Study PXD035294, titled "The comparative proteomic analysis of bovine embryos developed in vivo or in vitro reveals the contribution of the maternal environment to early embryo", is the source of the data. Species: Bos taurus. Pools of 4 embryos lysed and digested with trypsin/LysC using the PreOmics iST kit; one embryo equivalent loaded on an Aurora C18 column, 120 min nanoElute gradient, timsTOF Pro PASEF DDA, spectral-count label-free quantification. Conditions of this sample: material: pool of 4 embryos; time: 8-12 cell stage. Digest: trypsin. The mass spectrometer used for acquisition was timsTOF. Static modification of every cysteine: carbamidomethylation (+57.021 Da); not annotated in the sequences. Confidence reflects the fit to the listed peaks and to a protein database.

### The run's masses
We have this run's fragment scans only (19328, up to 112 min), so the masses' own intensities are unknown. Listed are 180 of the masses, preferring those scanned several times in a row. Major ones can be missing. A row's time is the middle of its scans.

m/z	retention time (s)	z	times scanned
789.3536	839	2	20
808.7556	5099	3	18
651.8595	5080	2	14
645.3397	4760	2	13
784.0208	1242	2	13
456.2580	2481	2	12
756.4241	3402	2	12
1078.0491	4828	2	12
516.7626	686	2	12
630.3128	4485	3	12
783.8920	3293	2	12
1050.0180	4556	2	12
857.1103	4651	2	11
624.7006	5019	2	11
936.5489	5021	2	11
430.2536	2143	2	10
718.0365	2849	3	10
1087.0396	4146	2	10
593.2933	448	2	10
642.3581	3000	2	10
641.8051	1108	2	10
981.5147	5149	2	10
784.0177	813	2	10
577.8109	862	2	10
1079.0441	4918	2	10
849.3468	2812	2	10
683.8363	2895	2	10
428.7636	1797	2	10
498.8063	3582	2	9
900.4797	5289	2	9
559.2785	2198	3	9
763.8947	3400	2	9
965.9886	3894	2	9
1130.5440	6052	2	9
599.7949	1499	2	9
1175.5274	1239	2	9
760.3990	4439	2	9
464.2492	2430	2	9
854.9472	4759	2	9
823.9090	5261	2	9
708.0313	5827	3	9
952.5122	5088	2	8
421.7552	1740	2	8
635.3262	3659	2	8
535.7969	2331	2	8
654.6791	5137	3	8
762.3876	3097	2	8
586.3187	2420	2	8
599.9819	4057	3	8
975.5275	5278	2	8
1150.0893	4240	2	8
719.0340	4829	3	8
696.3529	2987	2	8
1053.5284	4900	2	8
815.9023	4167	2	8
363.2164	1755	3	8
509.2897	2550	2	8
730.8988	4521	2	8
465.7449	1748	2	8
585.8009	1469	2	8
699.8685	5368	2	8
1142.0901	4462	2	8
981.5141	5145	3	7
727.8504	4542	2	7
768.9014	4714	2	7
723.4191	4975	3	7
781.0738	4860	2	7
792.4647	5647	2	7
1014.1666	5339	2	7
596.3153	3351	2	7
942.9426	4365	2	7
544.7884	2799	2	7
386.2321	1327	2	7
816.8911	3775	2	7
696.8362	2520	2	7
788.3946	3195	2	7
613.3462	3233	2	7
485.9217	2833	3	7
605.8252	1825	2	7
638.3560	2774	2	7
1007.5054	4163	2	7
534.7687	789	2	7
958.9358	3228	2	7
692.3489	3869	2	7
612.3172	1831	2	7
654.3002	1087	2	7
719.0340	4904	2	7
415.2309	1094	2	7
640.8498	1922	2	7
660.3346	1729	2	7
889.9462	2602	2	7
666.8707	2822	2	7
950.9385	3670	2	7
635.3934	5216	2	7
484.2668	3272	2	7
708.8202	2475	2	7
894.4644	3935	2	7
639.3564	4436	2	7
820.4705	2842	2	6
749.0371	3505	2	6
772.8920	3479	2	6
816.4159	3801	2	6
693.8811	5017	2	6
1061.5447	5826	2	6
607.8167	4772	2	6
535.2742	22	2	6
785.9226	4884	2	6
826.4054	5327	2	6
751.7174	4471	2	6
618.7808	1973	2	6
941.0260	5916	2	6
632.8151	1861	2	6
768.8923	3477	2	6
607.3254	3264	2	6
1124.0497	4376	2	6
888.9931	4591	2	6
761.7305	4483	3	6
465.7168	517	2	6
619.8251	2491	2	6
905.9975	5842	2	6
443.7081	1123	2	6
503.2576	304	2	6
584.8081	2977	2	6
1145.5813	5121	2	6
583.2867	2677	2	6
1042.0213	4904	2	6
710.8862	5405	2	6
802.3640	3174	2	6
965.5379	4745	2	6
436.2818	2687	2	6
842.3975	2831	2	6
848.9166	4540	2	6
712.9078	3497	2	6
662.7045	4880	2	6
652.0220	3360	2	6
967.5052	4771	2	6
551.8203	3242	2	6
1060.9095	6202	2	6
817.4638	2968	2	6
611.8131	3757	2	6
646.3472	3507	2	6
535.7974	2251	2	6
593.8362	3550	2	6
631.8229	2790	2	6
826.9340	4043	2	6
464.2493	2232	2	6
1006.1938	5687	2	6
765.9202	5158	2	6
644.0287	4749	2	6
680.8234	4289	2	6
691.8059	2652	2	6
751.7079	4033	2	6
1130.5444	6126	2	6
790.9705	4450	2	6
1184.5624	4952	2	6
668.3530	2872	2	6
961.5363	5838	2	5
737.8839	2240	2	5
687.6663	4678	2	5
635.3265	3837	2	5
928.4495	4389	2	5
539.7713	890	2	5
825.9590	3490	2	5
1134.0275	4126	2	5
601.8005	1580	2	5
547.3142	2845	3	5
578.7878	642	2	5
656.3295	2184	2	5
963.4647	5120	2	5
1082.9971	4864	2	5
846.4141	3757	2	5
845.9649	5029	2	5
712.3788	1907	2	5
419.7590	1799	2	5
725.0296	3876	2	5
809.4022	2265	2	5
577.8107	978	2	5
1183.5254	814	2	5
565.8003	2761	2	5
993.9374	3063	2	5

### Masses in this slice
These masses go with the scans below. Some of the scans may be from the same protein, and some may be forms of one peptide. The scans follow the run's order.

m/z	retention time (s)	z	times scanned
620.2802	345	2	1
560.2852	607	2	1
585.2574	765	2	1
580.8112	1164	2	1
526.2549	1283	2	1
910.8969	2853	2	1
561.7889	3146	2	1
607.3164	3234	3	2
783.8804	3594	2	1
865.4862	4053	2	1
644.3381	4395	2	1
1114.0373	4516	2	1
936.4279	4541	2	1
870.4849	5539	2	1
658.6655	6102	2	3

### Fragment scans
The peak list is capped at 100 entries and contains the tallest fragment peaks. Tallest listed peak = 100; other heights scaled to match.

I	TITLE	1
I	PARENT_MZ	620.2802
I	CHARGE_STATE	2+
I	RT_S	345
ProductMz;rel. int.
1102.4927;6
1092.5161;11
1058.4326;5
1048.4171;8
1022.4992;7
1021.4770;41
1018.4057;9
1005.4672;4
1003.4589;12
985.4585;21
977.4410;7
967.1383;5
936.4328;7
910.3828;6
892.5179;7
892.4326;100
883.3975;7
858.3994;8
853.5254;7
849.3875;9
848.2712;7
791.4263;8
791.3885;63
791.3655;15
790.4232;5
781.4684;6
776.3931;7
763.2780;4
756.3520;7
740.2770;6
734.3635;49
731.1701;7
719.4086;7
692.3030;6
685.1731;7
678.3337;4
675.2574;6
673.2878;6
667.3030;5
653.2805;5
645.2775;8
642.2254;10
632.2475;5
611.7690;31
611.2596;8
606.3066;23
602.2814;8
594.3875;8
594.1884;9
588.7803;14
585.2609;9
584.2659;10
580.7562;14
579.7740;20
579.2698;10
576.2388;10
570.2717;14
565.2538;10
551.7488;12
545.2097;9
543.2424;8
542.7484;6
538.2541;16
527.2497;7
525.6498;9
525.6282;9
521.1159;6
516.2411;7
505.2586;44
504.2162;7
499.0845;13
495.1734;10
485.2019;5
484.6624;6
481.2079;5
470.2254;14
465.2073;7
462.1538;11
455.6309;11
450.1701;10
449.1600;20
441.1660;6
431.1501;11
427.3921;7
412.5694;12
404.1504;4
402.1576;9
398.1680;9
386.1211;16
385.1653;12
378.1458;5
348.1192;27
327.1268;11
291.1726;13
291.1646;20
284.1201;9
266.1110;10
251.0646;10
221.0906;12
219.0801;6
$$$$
Peak annotations: 291.16: y3, 505.26: y5, 606.31: y6, 734.36: y8, 791.39: y9, 892.43: y10, 1021.48: y11, 1092.52: y12, 219.08: b2, 348.12: b3, 1003.46: y11-H2O, 284.12: b3-CH4SO, 1018.41: b11-H2O, 611.77: parent-NH3++
Plausible peptides:
#1 M(ox)AETGGATDVSGK (confident, 99%)
From: a variant or close relative of Poly [ADP-ribose] polymerase 1 (PARP1, P18493)

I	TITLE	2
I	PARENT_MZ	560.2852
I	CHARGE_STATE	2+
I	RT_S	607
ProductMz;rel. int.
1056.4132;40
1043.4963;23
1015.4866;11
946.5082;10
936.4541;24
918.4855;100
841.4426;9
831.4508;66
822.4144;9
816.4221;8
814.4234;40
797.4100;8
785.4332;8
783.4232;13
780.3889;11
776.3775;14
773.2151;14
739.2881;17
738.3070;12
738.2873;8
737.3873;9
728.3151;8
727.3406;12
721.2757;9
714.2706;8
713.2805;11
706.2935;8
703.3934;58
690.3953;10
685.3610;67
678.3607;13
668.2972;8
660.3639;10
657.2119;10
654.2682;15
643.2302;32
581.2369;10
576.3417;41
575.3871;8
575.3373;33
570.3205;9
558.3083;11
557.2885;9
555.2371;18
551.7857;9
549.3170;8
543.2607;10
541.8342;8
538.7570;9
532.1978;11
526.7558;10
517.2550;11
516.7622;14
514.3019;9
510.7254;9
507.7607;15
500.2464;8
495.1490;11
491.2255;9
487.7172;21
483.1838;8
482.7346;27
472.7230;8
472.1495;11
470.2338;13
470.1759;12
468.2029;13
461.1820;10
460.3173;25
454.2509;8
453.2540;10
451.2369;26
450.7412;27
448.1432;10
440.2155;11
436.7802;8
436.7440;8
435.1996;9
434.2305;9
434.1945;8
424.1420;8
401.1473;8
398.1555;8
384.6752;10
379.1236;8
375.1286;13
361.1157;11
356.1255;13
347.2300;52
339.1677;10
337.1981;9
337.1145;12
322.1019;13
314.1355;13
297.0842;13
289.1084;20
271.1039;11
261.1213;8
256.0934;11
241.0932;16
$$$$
Peak annotations: 347.23: y3, 460.32: y4, 575.34: y5, 703.39: y6, 831.45: y7, 918.49: y8, 516.76: y9++, 558.31: y5-NH3, 814.42: y7-NH3, 450.74: y8-H2O++, 451.24: y8-NH3++, 1015.49: y9-NH3, 507.76: y9-H2O++, 271.10: b3-H2O, 643.23: b6-NH3, 261.12: a3
Plausible peptides:
#1 SNSQQDIISK (confident, 99%)
From: WASH complex subunit 2A (WASHC2A, F1MTG3)

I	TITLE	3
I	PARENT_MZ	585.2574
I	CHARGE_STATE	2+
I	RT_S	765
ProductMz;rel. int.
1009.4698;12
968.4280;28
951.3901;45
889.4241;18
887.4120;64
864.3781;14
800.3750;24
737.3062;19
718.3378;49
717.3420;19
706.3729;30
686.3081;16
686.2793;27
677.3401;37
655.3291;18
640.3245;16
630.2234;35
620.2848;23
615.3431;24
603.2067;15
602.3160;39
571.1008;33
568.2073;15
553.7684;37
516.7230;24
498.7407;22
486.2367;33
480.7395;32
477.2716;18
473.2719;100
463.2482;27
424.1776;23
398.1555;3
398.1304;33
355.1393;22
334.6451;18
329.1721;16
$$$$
Peak annotations: 473.27: y5, 602.32: y6, 717.34: y7, 864.38: y8, 568.21: b5, 800.38: y8-CH4SO, 424.18: y8-NH3++, 887.41: y9-CH4SO
Plausible peptides:
#1 AFSM(ox)DEPASAK (confident, 99%)
From: G-protein coupled receptor family C group 5 member C (GPRC5C, Q2YDG0)

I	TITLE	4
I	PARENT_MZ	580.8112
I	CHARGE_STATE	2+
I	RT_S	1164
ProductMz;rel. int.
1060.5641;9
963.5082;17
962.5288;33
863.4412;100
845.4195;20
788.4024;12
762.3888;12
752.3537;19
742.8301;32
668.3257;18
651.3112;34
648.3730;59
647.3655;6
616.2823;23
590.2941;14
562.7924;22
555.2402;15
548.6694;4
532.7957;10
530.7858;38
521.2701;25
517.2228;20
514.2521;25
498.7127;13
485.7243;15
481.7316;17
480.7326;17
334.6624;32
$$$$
Peak annotations: 647.37: y7, 762.39: y8, 863.44: y9, 962.53: y10, 514.25: b5, 845.42: y9-H2O, 521.27: y11-H2O++, 668.33: b7-H2O
Plausible peptides:
#1 TPVTDTATGAVK (fairly confident, 90%)
From: Very long-chain specific acyl-CoA dehydrogenase, mitochondrial (ACADVL, P48818)

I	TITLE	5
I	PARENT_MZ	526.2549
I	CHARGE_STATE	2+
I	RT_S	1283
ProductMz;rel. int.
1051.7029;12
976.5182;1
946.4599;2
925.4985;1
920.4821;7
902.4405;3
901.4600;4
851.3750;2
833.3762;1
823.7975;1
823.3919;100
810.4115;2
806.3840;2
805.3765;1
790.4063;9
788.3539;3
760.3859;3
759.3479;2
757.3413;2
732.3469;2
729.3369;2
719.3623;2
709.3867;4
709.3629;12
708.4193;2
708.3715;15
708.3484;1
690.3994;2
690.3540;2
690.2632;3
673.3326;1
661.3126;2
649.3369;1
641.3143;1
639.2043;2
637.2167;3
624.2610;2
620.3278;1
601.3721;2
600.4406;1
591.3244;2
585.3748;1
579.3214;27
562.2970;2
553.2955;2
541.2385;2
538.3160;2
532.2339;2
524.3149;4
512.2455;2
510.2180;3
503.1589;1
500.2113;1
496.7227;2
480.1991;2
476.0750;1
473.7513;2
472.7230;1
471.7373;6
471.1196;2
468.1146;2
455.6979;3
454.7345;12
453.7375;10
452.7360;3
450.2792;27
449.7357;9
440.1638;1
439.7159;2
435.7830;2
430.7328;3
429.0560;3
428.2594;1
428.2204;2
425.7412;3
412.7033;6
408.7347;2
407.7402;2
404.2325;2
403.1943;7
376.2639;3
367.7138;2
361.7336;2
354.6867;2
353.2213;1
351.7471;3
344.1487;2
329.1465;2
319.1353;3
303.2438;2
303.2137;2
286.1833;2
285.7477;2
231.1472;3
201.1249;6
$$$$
Peak annotations: 303.21: y2, 450.28: y3, 579.32: y4, 708.37: y5, 354.69: y5++, 823.39: y6, 344.15: b3, 286.18: y2-NH3, 562.30: y4-NH3, 690.35: y5-H2O, 805.38: y6-H2O, 806.38: y6-NH3, 403.19: y6-H2O++, 201.12: a2
Plausible peptides:
#1 DIDEEFKR (confident, 99%)
From: Atlastin GTPase 2 (ATL2, A0AAA9RX89)

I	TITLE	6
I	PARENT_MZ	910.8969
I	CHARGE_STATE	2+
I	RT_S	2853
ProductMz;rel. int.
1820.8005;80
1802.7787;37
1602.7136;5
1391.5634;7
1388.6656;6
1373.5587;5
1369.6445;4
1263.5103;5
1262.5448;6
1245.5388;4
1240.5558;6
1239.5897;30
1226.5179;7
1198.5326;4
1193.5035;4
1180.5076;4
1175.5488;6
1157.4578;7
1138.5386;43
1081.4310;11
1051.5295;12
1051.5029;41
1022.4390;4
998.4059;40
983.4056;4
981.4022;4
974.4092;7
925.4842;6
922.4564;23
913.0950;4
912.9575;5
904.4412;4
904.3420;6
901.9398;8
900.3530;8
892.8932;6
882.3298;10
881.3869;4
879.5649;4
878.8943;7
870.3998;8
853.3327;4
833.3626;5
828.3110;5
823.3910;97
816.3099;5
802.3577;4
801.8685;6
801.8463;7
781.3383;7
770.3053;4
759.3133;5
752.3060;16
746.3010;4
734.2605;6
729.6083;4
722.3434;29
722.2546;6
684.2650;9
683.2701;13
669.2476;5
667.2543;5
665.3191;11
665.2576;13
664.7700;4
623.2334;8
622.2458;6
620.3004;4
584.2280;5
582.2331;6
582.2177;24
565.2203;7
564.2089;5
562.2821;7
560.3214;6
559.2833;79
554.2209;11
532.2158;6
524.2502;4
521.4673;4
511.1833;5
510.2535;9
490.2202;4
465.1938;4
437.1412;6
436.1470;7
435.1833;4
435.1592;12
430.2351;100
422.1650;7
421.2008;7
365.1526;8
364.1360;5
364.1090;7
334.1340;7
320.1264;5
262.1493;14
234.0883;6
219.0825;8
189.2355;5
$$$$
Peak annotations: 262.15: y2, 430.24: y4, 559.28: y5, 722.34: y6, 823.39: y7, 922.46: y8, 1051.50: y9, 1138.54: y10, 1239.59: y11, 620.30: y11++, 1602.71: y14, 801.87: y14++, 219.08: b2, 320.13: b3, 435.16: b4, 582.22: b5, 683.27: b6, 770.31: b7, 998.41: b9, 1262.54: b11, 1391.56: b12, 904.44: y8-H2O, 1369.64: y12-NH3, 564.21: b5-H2O, 665.26: b6-H2O, 752.31: b7-H2O, 1081.43: b10-H2O, 1373.56: b12-H2O, 1820.80: parent, 465.19: int. TDFT, 511.18: int. M(ox)TDF
Plausible peptides:
#1 AM(ox)TDFTSEVTYEPASR (confident, 99%)
From: Tryptophan--tRNA ligase, mitochondrial (WARS2, Q3T099)

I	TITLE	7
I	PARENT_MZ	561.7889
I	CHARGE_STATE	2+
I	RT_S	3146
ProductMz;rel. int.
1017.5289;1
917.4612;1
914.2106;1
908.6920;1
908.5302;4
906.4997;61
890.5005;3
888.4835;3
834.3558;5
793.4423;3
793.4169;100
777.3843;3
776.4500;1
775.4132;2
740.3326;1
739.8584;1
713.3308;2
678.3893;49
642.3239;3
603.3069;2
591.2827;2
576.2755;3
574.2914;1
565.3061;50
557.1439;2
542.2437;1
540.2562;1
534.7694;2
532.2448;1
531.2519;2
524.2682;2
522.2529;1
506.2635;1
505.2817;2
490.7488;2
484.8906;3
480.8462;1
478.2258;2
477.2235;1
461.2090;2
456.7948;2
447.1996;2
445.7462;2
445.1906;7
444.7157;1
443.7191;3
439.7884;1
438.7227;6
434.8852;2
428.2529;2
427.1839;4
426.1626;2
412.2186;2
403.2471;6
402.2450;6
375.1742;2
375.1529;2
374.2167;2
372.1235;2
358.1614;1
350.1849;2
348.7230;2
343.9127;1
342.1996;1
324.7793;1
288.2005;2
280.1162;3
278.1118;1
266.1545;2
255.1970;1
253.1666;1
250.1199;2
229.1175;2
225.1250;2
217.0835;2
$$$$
Peak annotations: 288.20: y2, 402.25: y3, 565.31: y4, 678.39: y5, 793.42: y6, 906.50: y7, 217.08: b2, 445.19: b4, 775.41: y6-H2O, 888.48: y7-H2O, 1017.53: y8-H2O, 427.18: b4-H2O, 229.12: int. ID, 278.11: int. YN, 342.20: int. IDL, 358.16: int. EID
Plausible peptides:
#1 SEIDLYNIR (confident, 99%)
From: Annexin A5 (ANXA5, P81287)

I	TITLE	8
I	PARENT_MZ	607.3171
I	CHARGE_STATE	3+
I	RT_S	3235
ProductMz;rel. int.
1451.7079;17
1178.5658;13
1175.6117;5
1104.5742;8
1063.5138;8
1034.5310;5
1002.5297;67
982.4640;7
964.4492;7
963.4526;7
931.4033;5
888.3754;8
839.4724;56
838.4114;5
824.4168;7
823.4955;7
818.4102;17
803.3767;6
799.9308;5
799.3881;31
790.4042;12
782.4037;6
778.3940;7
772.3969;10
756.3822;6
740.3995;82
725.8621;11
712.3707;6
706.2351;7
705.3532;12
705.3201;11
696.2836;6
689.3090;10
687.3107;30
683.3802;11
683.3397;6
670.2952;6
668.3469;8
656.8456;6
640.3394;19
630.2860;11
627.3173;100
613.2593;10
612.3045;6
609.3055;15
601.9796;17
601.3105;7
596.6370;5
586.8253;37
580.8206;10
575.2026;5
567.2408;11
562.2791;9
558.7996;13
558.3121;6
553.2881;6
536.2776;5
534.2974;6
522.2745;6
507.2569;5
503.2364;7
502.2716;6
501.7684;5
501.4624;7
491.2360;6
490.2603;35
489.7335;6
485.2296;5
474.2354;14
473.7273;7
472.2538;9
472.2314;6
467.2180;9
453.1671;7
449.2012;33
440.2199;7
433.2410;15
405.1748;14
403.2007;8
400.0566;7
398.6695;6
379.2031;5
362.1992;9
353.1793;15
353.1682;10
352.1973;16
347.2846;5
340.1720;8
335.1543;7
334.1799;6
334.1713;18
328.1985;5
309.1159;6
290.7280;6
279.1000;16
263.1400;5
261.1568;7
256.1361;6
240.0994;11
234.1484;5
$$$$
Peak annotations: 234.15: y2, 362.20: y4, 490.26: y5, 627.32: y6, 740.40: y7, 839.47: y8, 1002.53: y9, 501.77: y9++, 558.31: y10++, 586.83: y11++, 668.35: y12++, 725.86: y13++, 782.40: y14++, 485.23: b4, 705.32: b6, 818.41: b7, 472.25: y5-H2O, 609.31: y6-H2O, 240.10: b2-NH3, 352.20: b3-H2O, 353.18: b3-NH3, 467.22: b4-H2O, 630.29: b5-H2O, 687.31: b6-H2O, 963.45: b8-H2O, 964.45: b8-NH3, 1063.51: b9-NH3, 1175.61: b10-H2O, 656.85: b11-H2O++, 756.38: b13-H2O++, 790.40: a7, 601.31: parent-H2O+++, 334.17: int. YGI, 433.24: int. GIYV, 449.20: int. LDYG, 502.27: y9++ iso1
Plausible peptides:
#1 QQLDYGIYVIHQAGSK (confident, 99%)
From: Beta-1,4-galactosyltransferase (B4GALT4, F6RH18)

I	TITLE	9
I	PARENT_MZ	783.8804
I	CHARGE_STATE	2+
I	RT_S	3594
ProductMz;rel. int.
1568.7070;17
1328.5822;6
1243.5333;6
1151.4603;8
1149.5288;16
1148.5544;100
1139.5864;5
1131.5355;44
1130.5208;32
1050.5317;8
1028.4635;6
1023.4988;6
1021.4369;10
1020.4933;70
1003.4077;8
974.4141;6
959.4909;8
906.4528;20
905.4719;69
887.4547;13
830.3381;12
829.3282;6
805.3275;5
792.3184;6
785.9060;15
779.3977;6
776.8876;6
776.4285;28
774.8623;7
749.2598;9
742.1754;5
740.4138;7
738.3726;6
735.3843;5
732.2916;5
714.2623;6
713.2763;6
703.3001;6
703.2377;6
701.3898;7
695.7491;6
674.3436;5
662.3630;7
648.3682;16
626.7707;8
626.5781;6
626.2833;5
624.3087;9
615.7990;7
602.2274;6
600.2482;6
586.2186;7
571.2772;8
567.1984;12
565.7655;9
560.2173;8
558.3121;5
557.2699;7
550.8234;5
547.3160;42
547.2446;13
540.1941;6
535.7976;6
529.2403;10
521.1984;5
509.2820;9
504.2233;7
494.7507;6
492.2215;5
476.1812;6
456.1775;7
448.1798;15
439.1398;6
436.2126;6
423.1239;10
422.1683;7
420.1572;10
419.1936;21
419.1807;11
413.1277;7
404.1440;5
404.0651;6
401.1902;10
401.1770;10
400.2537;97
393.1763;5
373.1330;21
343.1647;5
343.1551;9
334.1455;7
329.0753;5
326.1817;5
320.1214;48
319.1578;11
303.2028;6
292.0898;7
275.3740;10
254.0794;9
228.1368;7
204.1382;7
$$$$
Peak annotations: 204.14: y2, 303.20: y3, 400.25: y4, 547.32: y5, 648.37: y6, 776.43: y8, 905.47: y9, 1020.49: y10, 1148.55: y11, 624.31: y12++, 320.12: b3, 419.19: b4, 547.24: b5, 701.39: y7-H2O, 887.45: y9-H2O, 1131.54: y11-NH3, 615.80: y12-NH3++, 401.18: b4-H2O, 529.24: b5-H2O, 830.34: b8-H2O, 1003.41: b10-NH3, 774.86: parent-H2O++, 373.13: int. QDE
Plausible peptides:
#1 DGFVQDEGATFPVGK (fairly confident, 90%)
From: Complement component C7 (C7, Q29RQ1)

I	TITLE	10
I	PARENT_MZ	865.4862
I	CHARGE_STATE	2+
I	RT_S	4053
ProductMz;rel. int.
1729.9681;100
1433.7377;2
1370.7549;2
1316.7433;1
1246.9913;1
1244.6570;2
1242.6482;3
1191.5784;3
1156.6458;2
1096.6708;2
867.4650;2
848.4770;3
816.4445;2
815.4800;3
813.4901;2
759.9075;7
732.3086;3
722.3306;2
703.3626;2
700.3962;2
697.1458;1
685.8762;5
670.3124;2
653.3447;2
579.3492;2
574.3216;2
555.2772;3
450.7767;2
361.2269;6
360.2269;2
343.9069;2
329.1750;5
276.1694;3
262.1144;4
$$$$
Peak annotations: 574.32: y5, 703.36: y6, 816.44: y7, 1242.65: y11, 1370.75: y12, 685.88: y12++, 360.23: b3, 700.40: b6, 813.49: b7, 1156.65: b10, 1729.97: parent
Plausible peptides:
#1 LVFKPDLTLEEVQAK (fairly confident, 90%)
From: Beta-1,4-galactosyltransferase (B4GALT4, F6RH18)

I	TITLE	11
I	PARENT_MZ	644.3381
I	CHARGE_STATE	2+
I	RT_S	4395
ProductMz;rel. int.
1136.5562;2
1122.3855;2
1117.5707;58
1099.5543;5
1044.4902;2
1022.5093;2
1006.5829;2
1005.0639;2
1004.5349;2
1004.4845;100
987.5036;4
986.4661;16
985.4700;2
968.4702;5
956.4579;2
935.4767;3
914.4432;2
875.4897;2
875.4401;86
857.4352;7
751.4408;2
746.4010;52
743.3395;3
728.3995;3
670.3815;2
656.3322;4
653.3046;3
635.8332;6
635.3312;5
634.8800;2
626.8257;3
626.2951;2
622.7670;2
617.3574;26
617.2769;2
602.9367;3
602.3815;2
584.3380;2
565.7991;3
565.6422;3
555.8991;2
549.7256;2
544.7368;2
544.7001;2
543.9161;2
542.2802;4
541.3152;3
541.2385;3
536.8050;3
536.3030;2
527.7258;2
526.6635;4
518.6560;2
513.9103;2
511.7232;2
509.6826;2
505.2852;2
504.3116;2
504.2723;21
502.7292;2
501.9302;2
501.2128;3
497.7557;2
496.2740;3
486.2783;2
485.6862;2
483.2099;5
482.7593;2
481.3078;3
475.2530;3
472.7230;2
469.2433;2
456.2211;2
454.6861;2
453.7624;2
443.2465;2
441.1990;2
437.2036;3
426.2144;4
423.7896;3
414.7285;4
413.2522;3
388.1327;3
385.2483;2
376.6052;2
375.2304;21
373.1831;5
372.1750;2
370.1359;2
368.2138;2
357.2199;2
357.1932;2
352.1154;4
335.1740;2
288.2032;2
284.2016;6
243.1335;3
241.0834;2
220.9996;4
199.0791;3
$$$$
Peak annotations: 288.20: y2, 375.23: y3, 504.27: y4, 617.36: y5, 746.40: y6, 875.44: y7, 1004.48: y8, 1117.57: y9, 542.28: b5, 357.22: y3-H2O, 728.40: y6-H2O, 857.44: y7-H2O, 986.47: y8-H2O, 1099.55: y9-H2O, 653.30: b6-H2O, 635.33: parent-H2O++, 635.83: parent-NH3++, 243.13: int. LE, 372.18: int. LEE, 388.13: int. EEE, 443.25: int. LESI, 501.21: int. LEEE
Plausible peptides:
#1 GILEEELESIR (confident, 99%)
From: 2-amino-3-ketobutyrate coenzyme A ligase, mitochondrial (GCAT, Q0P5L8)

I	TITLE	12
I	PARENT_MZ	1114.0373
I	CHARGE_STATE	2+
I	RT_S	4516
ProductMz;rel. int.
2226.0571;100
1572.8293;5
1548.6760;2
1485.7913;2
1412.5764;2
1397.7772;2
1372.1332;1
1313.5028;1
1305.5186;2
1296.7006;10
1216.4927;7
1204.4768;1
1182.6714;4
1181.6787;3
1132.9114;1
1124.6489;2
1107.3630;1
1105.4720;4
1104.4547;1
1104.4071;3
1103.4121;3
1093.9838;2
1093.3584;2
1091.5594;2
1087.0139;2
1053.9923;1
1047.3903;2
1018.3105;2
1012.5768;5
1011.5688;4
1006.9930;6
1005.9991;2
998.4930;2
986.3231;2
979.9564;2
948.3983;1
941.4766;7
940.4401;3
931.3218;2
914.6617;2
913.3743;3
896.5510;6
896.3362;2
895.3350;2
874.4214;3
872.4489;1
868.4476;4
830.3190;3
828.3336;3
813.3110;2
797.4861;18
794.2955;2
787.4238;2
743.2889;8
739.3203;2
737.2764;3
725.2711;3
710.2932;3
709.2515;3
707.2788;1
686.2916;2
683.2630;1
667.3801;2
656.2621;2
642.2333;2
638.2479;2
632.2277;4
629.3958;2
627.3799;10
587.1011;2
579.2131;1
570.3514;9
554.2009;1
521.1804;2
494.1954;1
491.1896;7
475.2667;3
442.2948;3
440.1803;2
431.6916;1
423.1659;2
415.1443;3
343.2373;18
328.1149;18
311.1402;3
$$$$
Peak annotations: 343.24: y3, 442.29: y4, 570.35: y5, 627.38: y6, 797.49: y8, 896.55: y9, 1011.57: y10, 1124.65: y11, 1181.68: y12, 1296.70: y13, 1397.78: y14, 941.48: y18++, 1006.00: y19++, 656.26: b5, 743.29: b6, 830.32: b7, 1103.41: b10, 1216.49: b11, 328.11: b3-H2O, 638.25: b5-H2O, 725.27: b6-H2O, 913.37: b8-H2O, 1313.50: b12-H2O, 1412.58: b13-H2O, 440.18: int. EFY, 1104.41: b10 iso1
Plausible peptides:
#1 ESEFYSSTDGLDVGIGQVPVK (confident, 99%)
From: DDHD domain containing 2 (DDHD2, A0AAA9SFI1)

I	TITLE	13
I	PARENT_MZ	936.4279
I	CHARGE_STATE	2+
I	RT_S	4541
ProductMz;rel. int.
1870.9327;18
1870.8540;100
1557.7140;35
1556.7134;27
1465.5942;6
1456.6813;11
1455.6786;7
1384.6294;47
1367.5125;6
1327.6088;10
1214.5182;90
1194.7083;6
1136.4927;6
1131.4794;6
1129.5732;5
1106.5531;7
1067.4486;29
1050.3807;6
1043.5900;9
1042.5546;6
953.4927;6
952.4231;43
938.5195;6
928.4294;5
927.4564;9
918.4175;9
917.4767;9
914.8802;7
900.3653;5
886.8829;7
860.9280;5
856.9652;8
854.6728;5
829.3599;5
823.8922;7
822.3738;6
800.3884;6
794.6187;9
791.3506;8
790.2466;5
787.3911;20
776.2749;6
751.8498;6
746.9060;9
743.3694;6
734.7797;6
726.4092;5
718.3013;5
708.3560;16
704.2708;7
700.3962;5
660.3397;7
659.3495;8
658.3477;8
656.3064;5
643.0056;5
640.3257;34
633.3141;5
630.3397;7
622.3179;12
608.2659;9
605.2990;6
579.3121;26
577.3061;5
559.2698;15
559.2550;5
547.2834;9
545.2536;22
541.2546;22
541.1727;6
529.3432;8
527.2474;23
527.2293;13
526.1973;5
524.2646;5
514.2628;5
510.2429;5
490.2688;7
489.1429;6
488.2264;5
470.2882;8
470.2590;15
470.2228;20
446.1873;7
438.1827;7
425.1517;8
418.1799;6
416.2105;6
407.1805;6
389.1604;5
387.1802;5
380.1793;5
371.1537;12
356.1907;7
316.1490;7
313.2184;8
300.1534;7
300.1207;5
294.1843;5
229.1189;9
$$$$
Peak annotations: 294.18: y2, 579.31: y5, 708.36: y6, 952.42: y8, 1067.45: y9, 1214.52: y10, 1327.61: y11, 1384.63: y12, 1455.68: y13, 1556.71: y14, 822.37: y15++, 886.88: y16++, 229.12: b2, 316.15: b3, 488.23: b5, 545.25: b6, 658.35: b7, 1465.59: b14, 470.22: b5-H2O, 527.25: b6-H2O, 640.33: b7-H2O, 787.39: b8-H2O, 489.14: int. DDEE, 1456.68: y13 iso1, 1557.71: y14 iso1
Plausible peptides:
#1 VESTAGIFDDEEGDLFK (confident, 99%)
From: WASH complex subunit 2A (WASHC2A, F1MTG3)

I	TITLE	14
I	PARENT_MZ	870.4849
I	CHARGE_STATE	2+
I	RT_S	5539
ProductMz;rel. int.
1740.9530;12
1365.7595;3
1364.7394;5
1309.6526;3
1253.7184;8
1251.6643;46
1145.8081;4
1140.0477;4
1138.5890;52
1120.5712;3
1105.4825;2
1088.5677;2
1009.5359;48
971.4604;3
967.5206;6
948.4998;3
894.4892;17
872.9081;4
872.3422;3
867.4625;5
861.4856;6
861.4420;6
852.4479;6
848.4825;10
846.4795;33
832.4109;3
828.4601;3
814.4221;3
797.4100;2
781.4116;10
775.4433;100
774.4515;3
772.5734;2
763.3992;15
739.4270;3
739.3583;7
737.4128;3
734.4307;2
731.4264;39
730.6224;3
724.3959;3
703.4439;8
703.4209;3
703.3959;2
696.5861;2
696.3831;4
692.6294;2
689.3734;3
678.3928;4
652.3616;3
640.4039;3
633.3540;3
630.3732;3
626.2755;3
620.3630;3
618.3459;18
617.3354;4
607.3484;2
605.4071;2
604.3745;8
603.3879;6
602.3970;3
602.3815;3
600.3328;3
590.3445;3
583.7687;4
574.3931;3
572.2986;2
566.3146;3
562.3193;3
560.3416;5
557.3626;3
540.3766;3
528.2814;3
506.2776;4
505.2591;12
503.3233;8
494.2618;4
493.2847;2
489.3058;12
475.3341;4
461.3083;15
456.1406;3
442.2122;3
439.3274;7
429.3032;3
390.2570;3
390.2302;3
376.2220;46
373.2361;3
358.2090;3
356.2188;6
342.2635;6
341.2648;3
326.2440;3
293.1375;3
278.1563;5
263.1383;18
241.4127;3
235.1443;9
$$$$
Peak annotations: 678.39: y6, 775.44: y7, 846.48: y8, 1009.54: y9, 1138.59: y10, 1251.66: y11, 1364.74: y12, 739.43: y13++, 263.14: b2, 376.22: b3, 489.31: b4, 602.40: b5, 731.43: b6, 894.49: b7, 1120.57: y10-H2O, 617.34: y11-H2O++, 358.21: b3-H2O, 235.14: a2, 461.31: a4, 574.39: a5, 861.49: parent-H2O++, 356.22: int. ILE, 503.32: int. YLIL
Plausible peptides:
#1 VYLILEYAPLGAVYR (confident, 99%)
From: Aurora kinase A (AURKA, Q2TA06)

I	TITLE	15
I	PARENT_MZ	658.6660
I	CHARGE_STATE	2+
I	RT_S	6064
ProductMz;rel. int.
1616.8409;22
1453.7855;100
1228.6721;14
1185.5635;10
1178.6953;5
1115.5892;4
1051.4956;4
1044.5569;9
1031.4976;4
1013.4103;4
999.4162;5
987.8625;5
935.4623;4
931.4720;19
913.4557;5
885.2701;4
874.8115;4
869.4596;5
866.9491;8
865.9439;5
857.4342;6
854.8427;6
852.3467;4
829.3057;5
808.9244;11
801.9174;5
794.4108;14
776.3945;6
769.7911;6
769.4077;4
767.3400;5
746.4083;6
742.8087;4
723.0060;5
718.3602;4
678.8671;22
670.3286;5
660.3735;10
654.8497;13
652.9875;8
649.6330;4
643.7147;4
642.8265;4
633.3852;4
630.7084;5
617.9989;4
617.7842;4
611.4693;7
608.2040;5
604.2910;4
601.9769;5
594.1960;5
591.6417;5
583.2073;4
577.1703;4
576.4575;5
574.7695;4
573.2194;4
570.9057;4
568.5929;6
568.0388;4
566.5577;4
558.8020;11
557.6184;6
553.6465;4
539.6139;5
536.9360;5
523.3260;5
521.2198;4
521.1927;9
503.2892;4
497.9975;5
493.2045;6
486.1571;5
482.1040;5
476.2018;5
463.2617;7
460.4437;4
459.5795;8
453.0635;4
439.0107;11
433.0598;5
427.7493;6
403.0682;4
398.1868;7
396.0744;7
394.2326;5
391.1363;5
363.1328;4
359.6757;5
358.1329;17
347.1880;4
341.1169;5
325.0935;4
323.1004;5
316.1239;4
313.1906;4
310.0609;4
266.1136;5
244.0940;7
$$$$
Peak annotations: no assignments
Plausible peptides: none found

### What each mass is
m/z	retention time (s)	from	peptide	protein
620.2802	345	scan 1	M(ox)AETGGATDVSGK	a variant or close relative of PARP1
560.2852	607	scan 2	SNSQQDIISK	WASHC2A
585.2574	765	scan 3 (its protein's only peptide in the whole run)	AFSM(ox)DEPASAK	GPRC5C (rests on one peptide)
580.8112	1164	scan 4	TPVTDTATGAVK	ACADVL
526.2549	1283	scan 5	DIDEEFKR	ATL2
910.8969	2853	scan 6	AM(ox)TDFTSEVTYEPASR	WARS2
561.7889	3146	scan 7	SEIDLYNIR	ANXA5
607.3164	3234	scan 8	QQLDYGIYVIHQAGSK	B4GALT4
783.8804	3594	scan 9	DGFVQDEGATFPVGK	C7
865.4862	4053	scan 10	LVFKPDLTLEEVQAK	B4GALT4
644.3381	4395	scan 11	GILEEELESIR	GCAT
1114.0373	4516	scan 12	ESEFYSSTDGLDVGIGQVPVK	DDHD2
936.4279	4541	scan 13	VESTAGIFDDEEGDLFK	WASHC2A
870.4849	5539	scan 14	VYLILEYAPLGAVYR	AURKA
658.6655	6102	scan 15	unlabelled	-

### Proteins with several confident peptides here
- Scans 2 and 13: 2 peptides of WASH complex subunit 2A (WASHC2A, F1MTG3). These scans cover residues 474-490 and 1213-1222 of its 1333 residues.
- Scans 8 and 10: 2 peptides of Beta-1,4-galactosyltransferase (B4GALT4, F6RH18). These scans cover residues 90-104 and 151-166 of its 344 residues.